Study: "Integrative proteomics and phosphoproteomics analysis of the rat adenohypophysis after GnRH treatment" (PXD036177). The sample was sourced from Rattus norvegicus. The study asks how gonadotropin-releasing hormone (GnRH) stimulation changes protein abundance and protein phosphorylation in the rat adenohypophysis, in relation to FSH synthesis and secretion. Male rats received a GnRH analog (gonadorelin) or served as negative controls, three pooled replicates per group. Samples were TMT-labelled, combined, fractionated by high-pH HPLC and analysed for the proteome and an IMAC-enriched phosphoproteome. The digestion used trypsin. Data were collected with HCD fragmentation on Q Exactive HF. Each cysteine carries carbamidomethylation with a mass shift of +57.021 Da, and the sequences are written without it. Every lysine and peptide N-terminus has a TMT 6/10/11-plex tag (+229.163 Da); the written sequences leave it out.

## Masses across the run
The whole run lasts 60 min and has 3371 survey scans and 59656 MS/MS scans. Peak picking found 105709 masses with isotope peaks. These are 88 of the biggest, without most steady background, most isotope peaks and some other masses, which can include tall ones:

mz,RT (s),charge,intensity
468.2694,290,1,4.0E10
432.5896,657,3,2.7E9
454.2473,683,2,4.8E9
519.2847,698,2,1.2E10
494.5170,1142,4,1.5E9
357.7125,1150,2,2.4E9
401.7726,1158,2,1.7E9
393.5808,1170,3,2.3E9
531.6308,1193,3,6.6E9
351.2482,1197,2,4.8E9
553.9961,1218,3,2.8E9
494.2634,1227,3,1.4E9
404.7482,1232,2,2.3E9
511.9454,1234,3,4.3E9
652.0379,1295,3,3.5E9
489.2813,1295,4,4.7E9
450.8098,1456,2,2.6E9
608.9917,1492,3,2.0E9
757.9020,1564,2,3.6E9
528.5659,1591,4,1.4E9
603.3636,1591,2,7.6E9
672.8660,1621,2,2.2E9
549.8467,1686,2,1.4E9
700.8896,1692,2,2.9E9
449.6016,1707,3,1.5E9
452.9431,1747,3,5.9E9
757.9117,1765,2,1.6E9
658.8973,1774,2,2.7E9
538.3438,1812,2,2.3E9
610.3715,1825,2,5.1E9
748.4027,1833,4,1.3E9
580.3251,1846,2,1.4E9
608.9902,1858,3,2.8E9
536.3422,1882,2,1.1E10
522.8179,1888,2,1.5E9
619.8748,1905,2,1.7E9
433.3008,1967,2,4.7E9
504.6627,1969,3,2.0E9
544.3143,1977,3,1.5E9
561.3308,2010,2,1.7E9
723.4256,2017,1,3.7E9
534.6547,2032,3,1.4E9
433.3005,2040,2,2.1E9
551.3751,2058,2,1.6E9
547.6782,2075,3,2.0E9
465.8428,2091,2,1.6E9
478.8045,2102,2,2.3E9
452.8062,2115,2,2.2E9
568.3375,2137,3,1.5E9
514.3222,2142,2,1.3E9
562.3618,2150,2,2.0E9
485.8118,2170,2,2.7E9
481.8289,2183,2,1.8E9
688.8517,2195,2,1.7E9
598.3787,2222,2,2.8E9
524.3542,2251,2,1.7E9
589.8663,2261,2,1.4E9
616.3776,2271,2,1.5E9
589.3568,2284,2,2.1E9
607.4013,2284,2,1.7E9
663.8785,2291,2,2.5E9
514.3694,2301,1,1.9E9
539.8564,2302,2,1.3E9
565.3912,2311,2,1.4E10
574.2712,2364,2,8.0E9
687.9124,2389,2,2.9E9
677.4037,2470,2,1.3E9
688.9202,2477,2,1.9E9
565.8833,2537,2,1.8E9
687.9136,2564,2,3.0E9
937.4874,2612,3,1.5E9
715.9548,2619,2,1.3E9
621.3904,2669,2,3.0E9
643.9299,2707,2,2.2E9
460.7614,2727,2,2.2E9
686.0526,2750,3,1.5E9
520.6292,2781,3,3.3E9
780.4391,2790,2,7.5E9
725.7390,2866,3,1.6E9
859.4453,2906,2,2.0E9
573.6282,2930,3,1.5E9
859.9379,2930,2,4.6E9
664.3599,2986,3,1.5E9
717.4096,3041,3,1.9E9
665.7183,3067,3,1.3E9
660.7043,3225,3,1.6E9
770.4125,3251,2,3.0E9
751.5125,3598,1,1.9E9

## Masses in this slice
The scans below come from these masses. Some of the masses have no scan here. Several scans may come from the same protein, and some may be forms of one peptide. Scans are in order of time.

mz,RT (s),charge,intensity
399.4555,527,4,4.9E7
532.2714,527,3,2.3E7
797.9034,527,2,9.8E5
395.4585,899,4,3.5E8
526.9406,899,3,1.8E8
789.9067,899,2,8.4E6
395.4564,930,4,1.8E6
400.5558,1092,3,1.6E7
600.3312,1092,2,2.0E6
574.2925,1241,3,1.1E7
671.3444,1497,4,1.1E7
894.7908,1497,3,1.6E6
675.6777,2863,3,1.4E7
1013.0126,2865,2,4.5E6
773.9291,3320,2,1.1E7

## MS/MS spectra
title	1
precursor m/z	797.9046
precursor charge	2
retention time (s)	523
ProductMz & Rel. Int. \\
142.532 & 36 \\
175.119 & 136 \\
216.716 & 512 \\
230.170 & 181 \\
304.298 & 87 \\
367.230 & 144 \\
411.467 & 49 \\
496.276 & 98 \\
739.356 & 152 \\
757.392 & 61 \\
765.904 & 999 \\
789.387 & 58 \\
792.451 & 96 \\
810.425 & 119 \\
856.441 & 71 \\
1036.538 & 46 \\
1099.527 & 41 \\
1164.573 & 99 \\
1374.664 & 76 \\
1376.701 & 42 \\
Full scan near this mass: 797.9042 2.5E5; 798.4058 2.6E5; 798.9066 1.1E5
Interpretation: HEAGDVM(ox)GGHAIR
Probability: 90%
Fragment assignments:
765.904 → prec-CH4SO++
230.170 → whole tag
739.356 → b5
367.230 → b1
175.119 → y1
1164.573 → y12-CH4SO
496.276 → b2
792.451 → y8-CH4SO
856.441 → y8
757.392 → y7
789.387 → prec-NH3++
1099.527 → y11

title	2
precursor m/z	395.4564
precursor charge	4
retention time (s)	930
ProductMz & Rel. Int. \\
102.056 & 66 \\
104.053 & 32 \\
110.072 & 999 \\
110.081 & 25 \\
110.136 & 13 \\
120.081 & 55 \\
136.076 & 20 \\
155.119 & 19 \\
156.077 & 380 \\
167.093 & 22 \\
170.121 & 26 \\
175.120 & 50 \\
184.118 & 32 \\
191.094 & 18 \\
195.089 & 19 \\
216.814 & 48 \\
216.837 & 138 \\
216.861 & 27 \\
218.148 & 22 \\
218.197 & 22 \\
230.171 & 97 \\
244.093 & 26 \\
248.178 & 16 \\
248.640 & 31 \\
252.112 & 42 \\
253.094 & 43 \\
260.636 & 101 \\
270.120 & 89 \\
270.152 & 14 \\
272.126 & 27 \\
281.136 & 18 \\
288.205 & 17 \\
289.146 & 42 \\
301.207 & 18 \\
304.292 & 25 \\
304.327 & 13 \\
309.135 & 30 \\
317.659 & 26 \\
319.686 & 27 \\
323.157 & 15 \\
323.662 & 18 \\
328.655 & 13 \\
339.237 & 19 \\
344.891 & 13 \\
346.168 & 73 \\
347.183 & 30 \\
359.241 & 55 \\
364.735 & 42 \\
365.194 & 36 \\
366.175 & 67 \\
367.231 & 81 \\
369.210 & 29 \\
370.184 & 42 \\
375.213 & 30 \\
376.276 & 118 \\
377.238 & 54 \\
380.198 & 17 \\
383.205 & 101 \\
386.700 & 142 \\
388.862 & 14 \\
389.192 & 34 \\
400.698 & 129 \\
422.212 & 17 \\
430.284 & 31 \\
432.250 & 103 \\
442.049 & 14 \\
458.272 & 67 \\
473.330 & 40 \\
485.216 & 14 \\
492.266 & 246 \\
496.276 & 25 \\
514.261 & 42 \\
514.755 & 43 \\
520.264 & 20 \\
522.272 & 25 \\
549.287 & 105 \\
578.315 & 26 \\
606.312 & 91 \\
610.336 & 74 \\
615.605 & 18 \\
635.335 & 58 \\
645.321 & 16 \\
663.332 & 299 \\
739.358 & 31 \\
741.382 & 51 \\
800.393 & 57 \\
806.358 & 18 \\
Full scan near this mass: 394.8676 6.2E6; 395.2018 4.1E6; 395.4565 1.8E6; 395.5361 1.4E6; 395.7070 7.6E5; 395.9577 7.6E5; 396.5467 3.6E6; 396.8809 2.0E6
Against scan 1, this peptide measures about 16.00 Da lighter. Recurring here: scan 1's b1, b2, b5 and y1. Moved by the same mass: scan 1's y7 to 741.382.
Interpretation: HEAGDVMGGHAIR
Probability: 99%
Fragment assignments:
110.072 → imm(H)
230.171 → whole tag
367.231 → b1
610.336 → y6
102.056 → imm(E)
359.241 → y3
741.382 → y7
175.120 → y1
370.184 → b5++
252.112 → internal GGH
184.118 → b1++
104.053 → imm(M)
248.640 → b2++
739.358 → b5
272.126 → internal GDV
244.093 → internal AGD
496.276 → b2
339.237 → a1
288.205 → y2

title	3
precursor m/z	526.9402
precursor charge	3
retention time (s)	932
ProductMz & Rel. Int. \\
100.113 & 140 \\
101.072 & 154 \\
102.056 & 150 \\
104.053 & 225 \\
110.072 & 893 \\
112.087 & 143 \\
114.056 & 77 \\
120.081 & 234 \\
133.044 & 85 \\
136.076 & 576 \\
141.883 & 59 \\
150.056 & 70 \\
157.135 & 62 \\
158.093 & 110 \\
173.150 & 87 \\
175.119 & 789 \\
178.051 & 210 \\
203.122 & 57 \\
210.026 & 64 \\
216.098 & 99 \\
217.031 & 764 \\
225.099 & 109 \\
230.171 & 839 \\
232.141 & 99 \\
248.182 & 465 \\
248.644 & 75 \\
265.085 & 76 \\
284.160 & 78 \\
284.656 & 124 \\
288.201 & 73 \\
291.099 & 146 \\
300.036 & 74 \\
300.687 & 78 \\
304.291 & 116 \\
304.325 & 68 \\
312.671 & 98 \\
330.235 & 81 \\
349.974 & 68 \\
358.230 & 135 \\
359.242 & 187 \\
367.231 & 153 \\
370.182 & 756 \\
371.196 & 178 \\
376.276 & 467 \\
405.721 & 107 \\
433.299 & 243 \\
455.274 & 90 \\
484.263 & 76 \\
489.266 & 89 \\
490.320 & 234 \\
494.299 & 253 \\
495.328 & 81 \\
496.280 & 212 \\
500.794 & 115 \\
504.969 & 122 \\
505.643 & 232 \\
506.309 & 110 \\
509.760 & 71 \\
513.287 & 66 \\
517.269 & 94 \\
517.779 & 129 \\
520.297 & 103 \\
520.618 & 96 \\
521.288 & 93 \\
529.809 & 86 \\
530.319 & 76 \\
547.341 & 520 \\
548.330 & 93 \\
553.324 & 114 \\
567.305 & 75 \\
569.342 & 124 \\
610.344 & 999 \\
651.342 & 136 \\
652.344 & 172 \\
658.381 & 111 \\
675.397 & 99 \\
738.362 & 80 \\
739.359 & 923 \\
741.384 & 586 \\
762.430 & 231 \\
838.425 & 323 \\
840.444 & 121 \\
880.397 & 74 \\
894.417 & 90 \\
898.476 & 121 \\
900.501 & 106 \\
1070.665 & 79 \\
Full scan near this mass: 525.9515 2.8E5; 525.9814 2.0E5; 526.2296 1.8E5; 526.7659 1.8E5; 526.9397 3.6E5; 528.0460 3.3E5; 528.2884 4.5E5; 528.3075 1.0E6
The same neutral mass as scan 2, in a different charge state and at about the same time. Recurring here: scan 2's b2++, b5, b5++, y1, y2, y3, y6 and y7.
Interpretation: HEAGDVMGGHAIR
Probability: 99%
Fragment assignments:
610.344 → y6
739.359 → b5
110.072 → imm(H)
230.171 → whole tag
175.119 → y1
370.182 → b5++
741.384 → y7
838.425 → b6
104.053 → imm(M)
496.280 → b2
359.242 → y3
371.196 → y7++
367.231 → b1
102.056 → imm(E)
112.087 → imm(R-NH3)
840.444 → y8
553.324 → y5
158.093 → y1-NH3
312.671 → b4++
284.160 → b3++
567.305 → b3
248.644 → b2++
288.201 → y2

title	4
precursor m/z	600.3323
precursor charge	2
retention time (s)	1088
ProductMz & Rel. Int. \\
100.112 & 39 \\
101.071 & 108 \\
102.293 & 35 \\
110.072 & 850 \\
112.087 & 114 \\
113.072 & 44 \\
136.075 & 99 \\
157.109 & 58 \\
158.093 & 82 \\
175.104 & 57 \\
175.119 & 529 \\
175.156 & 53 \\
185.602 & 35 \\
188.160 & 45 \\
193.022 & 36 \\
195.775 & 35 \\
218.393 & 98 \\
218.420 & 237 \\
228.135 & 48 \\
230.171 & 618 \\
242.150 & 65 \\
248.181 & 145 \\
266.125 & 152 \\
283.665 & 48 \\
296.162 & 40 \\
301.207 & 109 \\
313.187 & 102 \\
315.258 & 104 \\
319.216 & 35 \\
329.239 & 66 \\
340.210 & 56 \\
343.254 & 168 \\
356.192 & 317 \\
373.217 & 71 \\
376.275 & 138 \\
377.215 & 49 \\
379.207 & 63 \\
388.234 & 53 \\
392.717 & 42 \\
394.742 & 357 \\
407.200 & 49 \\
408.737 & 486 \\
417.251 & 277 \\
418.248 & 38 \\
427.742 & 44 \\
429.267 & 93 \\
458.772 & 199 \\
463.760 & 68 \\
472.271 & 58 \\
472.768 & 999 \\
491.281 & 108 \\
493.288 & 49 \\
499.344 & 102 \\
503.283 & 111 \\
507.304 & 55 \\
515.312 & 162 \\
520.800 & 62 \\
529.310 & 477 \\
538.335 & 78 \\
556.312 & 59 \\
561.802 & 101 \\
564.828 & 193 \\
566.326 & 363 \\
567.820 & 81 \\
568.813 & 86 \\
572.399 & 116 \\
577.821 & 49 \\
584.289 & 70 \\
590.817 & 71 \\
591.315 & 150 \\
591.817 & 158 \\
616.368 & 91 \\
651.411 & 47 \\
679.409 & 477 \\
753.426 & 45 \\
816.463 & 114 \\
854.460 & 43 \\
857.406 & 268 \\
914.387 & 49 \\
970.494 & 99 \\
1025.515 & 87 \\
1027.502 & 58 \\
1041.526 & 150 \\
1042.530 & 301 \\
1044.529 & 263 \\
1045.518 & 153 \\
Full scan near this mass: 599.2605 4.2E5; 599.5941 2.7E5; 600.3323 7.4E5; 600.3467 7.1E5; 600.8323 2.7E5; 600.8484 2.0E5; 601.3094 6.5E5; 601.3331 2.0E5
Interpretation: ICIHTNGR
Probability: 95%
Fragment assignments:
110.072 → imm(H)
230.171 → whole tag
175.119 → y1
857.406 → y7
343.254 → b1
591.817 → prec-NH3++
591.315 → prec-H2O++
112.087 → imm(R-NH3)
503.283 → b2
315.258 → a1
616.368 → b3
158.093 → y1-NH3
584.289 → y5
157.109 → y1-H2O
377.215 → b4++
753.426 → b4
427.742 → b5++
854.460 → b5

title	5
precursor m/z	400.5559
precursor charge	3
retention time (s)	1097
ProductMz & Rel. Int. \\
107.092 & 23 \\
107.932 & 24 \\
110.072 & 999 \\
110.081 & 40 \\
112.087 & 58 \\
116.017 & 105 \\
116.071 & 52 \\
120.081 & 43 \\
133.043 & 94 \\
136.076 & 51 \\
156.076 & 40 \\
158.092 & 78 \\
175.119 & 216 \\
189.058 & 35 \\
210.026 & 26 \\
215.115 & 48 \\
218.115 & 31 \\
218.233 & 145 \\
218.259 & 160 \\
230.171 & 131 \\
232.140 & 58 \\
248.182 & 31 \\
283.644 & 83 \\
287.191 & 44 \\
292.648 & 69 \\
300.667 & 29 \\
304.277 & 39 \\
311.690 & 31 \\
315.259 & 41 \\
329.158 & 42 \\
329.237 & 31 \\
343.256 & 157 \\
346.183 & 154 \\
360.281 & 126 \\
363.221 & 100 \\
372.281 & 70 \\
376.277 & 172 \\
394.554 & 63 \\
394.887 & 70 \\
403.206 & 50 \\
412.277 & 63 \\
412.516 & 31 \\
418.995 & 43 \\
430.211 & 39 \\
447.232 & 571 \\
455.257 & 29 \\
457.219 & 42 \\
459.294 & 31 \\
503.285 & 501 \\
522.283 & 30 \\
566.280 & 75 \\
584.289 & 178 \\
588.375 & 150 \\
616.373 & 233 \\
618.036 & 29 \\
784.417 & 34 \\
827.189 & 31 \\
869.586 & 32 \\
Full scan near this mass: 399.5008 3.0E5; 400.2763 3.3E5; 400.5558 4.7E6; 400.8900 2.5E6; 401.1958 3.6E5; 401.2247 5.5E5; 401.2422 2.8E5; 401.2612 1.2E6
Same neutral mass as scan 4, at another charge and at about the same time. The peaks in common include that scan's b1, b2, b3, y1 and y5.
Interpretation: ICIHTNGR
Probability: 99%
Fragment assignments:
110.072 → imm(H)
447.232 → y4
503.285 → b2
616.373 → b3
175.119 → y1
584.289 → y5
343.256 → b1
346.183 → y3
588.375 → a3
230.171 → whole tag
133.043 → imm(C(cam))
283.644 → y5-H2O++
158.092 → y1-NH3
566.280 → y5-H2O
394.887 → prec-H2O+++ isotope
292.648 → y5++
394.554 → prec-H2O+++
232.140 → y2
112.087 → imm(R-NH3)
215.115 → y2-NH3
329.158 → y3-NH3
315.259 → a1

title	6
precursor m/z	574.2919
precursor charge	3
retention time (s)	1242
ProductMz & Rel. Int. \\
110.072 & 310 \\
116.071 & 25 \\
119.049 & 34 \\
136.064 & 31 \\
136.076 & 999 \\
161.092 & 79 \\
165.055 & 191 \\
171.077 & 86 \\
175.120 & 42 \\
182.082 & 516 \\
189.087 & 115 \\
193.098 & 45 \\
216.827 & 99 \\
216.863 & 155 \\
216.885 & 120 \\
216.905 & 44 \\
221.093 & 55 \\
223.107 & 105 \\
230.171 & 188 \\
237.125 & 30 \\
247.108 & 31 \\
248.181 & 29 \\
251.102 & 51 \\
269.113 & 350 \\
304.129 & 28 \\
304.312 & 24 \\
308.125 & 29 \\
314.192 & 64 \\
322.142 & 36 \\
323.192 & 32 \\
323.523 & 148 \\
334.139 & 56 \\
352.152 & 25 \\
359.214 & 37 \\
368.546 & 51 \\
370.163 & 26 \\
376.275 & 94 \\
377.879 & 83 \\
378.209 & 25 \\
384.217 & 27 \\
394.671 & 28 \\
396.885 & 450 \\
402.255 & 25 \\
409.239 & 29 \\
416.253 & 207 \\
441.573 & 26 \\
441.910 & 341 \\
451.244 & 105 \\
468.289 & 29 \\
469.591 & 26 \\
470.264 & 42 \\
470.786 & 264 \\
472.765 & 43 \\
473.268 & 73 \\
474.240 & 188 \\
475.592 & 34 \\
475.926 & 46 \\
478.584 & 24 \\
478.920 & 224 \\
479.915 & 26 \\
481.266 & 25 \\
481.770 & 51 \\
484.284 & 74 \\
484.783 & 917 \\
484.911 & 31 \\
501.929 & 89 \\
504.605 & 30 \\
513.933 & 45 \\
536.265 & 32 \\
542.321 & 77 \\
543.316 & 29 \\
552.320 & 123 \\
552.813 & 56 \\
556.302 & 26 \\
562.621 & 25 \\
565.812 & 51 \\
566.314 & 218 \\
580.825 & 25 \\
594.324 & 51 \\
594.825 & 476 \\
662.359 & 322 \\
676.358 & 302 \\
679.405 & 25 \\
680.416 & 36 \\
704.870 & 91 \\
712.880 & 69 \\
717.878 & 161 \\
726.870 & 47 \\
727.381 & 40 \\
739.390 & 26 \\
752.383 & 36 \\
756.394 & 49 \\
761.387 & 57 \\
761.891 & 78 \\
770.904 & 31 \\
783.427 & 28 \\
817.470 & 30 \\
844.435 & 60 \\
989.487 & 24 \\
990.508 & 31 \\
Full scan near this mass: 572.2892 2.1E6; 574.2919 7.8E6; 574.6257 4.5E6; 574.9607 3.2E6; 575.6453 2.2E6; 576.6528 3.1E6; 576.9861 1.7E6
Interpretation: EDKHYGYTSY
Probability: 99%
Fragment assignments:
136.076 → imm(Y)
484.783 → b4++
182.082 → y1
594.825 → b6++
269.113 → y2
110.072 → imm(H)
676.358 → b7++
566.314 → b5++
416.253 → b3++
230.171 → whole tag
474.240 → b2
717.878 → b8-H2O++
189.087 → internal TS
171.077 → internal TS-H2O
161.092 → internal TS-CO
761.891 → b9-NH3++
761.387 → b9-H2O++
221.093 → internal YG
251.102 → y2-H2O
193.098 → internal YG-CO
359.214 → b1
322.142 → internal GYT
304.129 → internal GYT-H2O
370.163 → y3
352.152 → y3-H2O

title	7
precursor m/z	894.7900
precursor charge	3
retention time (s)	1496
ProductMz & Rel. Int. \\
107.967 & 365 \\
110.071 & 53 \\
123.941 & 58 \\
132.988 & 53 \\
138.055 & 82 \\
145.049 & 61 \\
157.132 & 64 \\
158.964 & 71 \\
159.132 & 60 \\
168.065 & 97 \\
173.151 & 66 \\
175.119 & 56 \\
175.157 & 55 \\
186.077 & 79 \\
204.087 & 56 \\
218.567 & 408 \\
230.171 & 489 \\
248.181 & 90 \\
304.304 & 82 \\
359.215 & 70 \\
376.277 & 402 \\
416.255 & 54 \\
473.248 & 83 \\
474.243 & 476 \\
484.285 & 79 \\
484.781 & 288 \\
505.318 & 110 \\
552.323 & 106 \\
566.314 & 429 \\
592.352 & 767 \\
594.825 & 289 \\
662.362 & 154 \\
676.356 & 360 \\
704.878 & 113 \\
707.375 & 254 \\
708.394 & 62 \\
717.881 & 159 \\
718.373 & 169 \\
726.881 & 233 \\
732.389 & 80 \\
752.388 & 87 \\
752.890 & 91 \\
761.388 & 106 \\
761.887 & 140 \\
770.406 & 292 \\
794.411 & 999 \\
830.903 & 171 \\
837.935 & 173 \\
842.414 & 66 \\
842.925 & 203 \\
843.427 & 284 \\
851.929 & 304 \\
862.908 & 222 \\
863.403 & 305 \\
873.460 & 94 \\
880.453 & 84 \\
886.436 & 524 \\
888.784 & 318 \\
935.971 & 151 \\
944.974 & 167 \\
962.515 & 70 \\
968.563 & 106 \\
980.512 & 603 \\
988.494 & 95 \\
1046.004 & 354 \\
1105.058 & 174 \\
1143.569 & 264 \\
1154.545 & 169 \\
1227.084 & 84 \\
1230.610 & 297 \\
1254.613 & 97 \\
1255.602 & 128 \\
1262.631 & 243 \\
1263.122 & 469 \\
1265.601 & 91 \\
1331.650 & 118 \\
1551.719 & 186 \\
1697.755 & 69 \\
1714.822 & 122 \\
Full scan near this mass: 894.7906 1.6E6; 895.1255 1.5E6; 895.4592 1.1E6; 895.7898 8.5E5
Relative to scan 6, this peptide measures about 961.49 Da heavier. Shared peaks include that scan's b1, b2, b3++, b4++, b5++, b6++ and b7++. Moved by the same mass: that scan's y1 to 1143.569 (y8 here), y2 to 1230.610 (y9 here), y3 to 1331.650 (y10 here).
Interpretation: EDKHYGYTSYSVSDSEK
Probability: 99%
Fragment assignments:
794.411 → y5
592.352 → y3
980.512 → y7
886.436 → b11-H2O++
230.171 → whole tag
474.243 → b2
566.314 → b5++
376.277 → y1
676.356 → b7++
1046.004 → b14++
888.784 → prec-H2O+++
851.929 → b10++
1230.610 → y9
770.406 → b9++
594.825 → b6++
484.781 → b4++
843.427 → b10-NH3++
1143.569 → y8
707.375 → y4
726.881 → b8++
842.925 → b10-H2O++
1551.719 → y12
1105.058 → y15++
718.373 → b8-NH3++
944.974 → b12++
717.881 → b8-H2O++
935.971 → b12-H2O++
761.887 → b9-NH3++
1714.822 → y13
1331.650 → y10
505.318 → y2
761.388 → b9-H2O++
968.563 → b4
988.494 → b13++
359.215 → b1
962.515 → y7-H2O
1697.755 → y13-NH3
416.255 → b3++
110.071 → imm(H)

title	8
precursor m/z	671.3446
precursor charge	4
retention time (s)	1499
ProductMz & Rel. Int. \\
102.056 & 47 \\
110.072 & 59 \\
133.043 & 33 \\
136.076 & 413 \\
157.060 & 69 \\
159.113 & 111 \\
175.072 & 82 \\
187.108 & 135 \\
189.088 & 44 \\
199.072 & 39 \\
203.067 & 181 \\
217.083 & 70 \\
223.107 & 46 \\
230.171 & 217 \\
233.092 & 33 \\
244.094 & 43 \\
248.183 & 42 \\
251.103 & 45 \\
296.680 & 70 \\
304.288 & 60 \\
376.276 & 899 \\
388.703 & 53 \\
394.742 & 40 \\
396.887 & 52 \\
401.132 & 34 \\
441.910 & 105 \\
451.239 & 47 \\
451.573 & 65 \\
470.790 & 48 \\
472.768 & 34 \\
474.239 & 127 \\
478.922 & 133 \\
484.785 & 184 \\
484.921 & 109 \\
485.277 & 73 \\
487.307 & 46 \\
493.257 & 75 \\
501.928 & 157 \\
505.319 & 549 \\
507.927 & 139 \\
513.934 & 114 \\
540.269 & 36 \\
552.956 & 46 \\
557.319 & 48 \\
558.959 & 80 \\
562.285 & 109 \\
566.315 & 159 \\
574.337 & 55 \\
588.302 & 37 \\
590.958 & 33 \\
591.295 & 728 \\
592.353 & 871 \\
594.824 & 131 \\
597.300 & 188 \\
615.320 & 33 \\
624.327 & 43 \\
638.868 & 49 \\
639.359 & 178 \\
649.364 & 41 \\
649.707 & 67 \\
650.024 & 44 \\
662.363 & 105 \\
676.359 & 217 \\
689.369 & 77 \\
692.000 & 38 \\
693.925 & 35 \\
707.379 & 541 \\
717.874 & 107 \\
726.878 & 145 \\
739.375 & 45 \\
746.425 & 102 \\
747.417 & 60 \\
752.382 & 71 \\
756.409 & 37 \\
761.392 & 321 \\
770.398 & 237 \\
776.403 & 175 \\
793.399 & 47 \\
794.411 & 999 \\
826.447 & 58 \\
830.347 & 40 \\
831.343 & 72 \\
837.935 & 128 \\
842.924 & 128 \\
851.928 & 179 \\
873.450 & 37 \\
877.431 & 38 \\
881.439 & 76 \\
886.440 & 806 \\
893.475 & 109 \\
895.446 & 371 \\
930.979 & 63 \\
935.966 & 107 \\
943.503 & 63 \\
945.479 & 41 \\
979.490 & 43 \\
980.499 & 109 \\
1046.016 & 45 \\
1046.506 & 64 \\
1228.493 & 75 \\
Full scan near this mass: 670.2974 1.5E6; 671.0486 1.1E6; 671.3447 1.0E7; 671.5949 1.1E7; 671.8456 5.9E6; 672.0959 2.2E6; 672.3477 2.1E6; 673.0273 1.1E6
Same neutral mass as scan 7, at another charge and at about the same time. Shared peaks include that scan's b10++, b14++, y1, y2, y3, y4, y5 and y7.
Interpretation: EDKHYGYTSYSVSDSEK
Probability: 99%
Fragment assignments:
794.411 → y5
376.276 → y1
592.353 → y3
886.440 → b11-H2O++
505.319 → y2
707.379 → y4
136.076 → imm(Y)
895.446 → b11++
761.392 → b9-H2O++
770.398 → b9++
676.359 → b7++
230.171 → whole tag
597.300 → b11+++
484.785 → b4++
203.067 → internal SD
851.928 → b10++
776.403 → y5-H2O
566.315 → b5++
726.878 → b8++
187.108 → internal SV
594.824 → b6++
842.924 → b10-H2O++
474.239 → b2
513.934 → b9+++
159.113 → internal SV-CO
484.921 → b8+++
980.499 → y7
893.475 → y6
935.966 → b12-H2O++
717.874 → b8-H2O++
175.072 → internal SD-CO
689.369 → y4-H2O
217.083 → internal SE
296.680 → y3++
451.573 → b7+++ isotope
110.072 → imm(H)
574.337 → y3-H2O
388.703 → y5-H2O++
396.887 → b6+++
102.056 → imm(E)
451.239 → b7+++
487.307 → y2-H2O
223.107 → internal SY-CO
1046.016 → b14++
251.103 → internal SY
189.088 → internal TS
979.490 → b13-H2O++
199.072 → internal SE-H2O
233.092 → internal SY-H2O

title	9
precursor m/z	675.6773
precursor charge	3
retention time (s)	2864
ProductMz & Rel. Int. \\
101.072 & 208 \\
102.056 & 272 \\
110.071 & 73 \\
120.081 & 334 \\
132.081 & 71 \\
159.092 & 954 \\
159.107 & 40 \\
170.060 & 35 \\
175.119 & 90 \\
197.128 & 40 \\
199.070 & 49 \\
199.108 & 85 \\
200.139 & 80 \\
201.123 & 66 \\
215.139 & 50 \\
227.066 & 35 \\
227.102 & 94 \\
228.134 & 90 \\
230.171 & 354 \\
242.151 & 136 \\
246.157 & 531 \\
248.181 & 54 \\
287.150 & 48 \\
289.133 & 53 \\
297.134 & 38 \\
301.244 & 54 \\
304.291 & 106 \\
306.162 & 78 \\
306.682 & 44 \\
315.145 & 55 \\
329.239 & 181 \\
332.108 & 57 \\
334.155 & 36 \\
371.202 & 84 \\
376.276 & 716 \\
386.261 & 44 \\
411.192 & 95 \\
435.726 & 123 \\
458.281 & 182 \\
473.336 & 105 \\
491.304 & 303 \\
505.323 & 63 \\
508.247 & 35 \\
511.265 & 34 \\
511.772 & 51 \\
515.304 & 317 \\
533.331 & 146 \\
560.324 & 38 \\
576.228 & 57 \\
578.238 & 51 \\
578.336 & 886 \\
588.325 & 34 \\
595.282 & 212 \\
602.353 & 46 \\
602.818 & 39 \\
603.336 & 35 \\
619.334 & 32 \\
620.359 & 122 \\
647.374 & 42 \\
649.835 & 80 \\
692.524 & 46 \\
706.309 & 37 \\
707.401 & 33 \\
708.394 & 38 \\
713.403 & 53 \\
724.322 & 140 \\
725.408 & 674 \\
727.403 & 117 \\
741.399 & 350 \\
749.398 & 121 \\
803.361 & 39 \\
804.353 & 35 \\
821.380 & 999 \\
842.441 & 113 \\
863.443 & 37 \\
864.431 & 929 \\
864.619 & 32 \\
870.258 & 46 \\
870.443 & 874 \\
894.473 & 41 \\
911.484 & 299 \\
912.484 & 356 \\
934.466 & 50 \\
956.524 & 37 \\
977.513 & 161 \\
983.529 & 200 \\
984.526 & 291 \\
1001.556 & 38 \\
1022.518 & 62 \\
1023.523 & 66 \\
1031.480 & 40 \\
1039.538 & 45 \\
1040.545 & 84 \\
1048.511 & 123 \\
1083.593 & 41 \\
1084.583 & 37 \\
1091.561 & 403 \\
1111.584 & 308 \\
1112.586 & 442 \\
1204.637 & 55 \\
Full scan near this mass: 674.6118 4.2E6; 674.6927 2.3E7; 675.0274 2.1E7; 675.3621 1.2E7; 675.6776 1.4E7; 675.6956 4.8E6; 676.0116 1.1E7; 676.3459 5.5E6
Interpretation: VGFSEDINLPESFDAR
Probability: 99%
Fragment assignments:
821.380 → y7
864.431 → b6
246.157 → y2
1091.561 → b8
230.171 → whole tag
120.081 → imm(F)
102.056 → imm(E)
595.282 → y5
329.239 → b1
977.513 → b7
533.331 → b3
724.322 → y6
1048.511 → y9
620.359 → b4
749.398 → b5
411.192 → y7++
175.119 → y1
576.228 → internal PESFD
332.108 → internal SED
1204.637 → b9
301.244 → a1
934.466 → y8
602.353 → b4-H2O
386.261 → b2
1031.480 → y9-NH3
803.361 → y7-H2O
706.309 → y6-H2O
508.247 → y4
804.353 → y7-NH3
Probably mixed in: VEGPEEIQWFSDK, charge 3, m/z 674.69; its peaks: y1 376.276, b2 458.281, y2 491.304, b3 515.304, y3 578.336, y4 725.408, b5 741.399, b6 870.443, y5 911.484, b7 983.529, y6 1039.538, b8 1111.584

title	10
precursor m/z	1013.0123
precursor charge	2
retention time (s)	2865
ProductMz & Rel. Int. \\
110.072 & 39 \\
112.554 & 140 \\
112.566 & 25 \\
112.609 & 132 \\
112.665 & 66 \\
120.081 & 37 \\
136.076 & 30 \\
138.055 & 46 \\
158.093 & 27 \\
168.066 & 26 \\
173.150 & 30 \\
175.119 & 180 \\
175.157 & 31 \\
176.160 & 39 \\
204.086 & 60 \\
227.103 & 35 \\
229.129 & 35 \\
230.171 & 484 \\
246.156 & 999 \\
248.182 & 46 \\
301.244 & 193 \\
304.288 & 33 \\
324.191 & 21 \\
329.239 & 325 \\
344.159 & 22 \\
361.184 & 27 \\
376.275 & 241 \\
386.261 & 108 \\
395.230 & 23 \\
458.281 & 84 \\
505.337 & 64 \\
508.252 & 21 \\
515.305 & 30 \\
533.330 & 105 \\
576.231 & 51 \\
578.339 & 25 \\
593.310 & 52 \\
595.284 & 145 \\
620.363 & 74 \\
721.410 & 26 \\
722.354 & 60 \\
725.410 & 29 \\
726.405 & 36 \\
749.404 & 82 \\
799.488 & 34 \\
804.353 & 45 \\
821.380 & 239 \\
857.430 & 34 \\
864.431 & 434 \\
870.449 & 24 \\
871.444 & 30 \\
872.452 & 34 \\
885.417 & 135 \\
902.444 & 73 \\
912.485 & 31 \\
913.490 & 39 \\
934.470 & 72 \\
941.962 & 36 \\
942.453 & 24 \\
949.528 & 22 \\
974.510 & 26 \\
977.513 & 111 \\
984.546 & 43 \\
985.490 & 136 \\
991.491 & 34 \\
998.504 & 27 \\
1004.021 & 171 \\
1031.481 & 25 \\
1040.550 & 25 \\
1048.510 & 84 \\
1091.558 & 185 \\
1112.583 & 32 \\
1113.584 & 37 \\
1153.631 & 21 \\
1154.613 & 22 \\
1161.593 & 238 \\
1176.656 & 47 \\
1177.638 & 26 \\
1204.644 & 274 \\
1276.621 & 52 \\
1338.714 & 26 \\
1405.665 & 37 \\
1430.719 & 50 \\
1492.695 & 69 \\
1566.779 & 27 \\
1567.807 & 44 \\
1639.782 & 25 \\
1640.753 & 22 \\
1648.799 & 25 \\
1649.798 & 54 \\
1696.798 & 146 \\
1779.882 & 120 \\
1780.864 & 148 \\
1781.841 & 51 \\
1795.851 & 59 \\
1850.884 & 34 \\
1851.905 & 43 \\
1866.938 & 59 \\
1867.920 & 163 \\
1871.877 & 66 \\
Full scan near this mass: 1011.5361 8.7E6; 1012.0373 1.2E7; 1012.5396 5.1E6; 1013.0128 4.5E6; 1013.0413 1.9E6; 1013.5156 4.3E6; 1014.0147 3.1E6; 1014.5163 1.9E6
Same neutral mass as scan 9, at another charge and at about the same time. Shared peaks include that scan's b9, y1, y2, y4, y5, y7, y8 and y9.
Interpretation: VGFSEDINLPESFDAR
Probability: 99%
Fragment assignments:
246.156 → y2
230.171 → whole tag
864.431 → b6
329.239 → b1
1204.644 → b9
821.380 → y7
1161.593 → y10
301.244 → a1
1091.558 → b8
175.119 → y1
1696.798 → y15
595.284 → y5
1779.882 → b14
977.513 → b7
386.261 → b2
533.330 → b3
1048.510 → y9
749.404 → b5
620.363 → b4
934.470 → y8
1492.695 → y13
505.337 → a3
1276.621 → y11
576.231 → internal PESFD
1176.656 → a9
804.353 → y7-NH3
1405.665 → y12
120.081 → imm(F)
229.129 → y2-NH3
227.103 → internal PE
158.093 → y1-NH3
361.184 → y3
721.410 → a5
1031.481 → y9-NH3
344.159 → y3-NH3
508.252 → y4

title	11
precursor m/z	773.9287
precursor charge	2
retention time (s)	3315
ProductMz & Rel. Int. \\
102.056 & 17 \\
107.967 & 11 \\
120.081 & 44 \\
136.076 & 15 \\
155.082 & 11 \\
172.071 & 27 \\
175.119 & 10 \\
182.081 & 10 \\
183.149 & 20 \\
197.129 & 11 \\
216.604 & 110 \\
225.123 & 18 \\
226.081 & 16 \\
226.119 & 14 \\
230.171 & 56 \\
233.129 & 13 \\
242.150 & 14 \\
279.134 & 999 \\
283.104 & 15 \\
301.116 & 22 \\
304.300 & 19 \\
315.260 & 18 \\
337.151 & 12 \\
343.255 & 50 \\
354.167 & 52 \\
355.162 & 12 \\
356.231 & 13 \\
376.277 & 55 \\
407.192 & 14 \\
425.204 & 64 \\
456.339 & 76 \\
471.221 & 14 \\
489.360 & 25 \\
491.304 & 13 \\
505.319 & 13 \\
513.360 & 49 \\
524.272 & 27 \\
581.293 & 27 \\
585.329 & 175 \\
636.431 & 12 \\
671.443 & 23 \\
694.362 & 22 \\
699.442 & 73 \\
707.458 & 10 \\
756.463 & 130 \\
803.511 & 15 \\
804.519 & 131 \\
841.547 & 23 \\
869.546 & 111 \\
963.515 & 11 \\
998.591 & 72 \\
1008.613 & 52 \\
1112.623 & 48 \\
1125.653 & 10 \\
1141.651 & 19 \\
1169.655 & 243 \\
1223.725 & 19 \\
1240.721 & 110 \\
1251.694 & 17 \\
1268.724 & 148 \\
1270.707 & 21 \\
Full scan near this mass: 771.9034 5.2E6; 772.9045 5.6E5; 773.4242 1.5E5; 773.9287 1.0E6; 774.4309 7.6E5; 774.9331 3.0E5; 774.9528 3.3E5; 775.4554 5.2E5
Interpretation: ILGWGIENGVPY
Probability: 99%
Fragment assignments:
279.134 → y2
1169.655 → b9
1268.724 → b10
756.463 → b5
869.546 → b6
1240.721 → a10
456.339 → b2
699.442 → b4
998.591 → b7
230.171 → whole tag
343.255 → b1
513.360 → b3
1112.623 → b8
172.071 → internal NG
841.547 → a6
671.443 → a4
301.116 → internal ENG
315.260 → a1
102.056 → imm(E)
1251.694 → b10-NH3
283.104 → internal ENG-H2O
136.076 → imm(Y)
197.129 → internal VP
182.081 → y1

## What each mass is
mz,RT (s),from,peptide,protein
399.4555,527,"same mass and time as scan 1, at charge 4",HEAGDVM(ox)GGHAIR,Ctsb
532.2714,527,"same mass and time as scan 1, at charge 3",HEAGDVM(ox)GGHAIR,Ctsb
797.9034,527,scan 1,HEAGDVM(ox)GGHAIR,Ctsb
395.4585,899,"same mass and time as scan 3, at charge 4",HEAGDVMGGHAIR,Ctsb
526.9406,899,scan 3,HEAGDVMGGHAIR,Ctsb
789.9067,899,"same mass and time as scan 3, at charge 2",HEAGDVMGGHAIR,Ctsb
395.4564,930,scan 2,HEAGDVMGGHAIR,Ctsb
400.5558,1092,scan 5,ICIHTNGR,Ctsb
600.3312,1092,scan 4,ICIHTNGR,Ctsb
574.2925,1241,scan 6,EDKHYGYTSY,Ctsb
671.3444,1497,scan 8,EDKHYGYTSYSVSDSEK,Ctsb
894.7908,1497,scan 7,EDKHYGYTSYSVSDSEK,Ctsb
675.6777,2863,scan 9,VGFSEDINLPESFDAR,Ctsb
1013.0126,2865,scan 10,VGFSEDINLPESFDAR,Ctsb
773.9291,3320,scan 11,ILGWGIENGVPY,Ctsb

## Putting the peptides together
- Scans 1, 2, 3, 4, 5, 6, 7, 8, 9, 10 and 11: 6 peptides of Cathepsin B (Ctsb, P00787). These scans cover residues 72-87, 121-128, 221-237 and 269-293 of its 339 residues.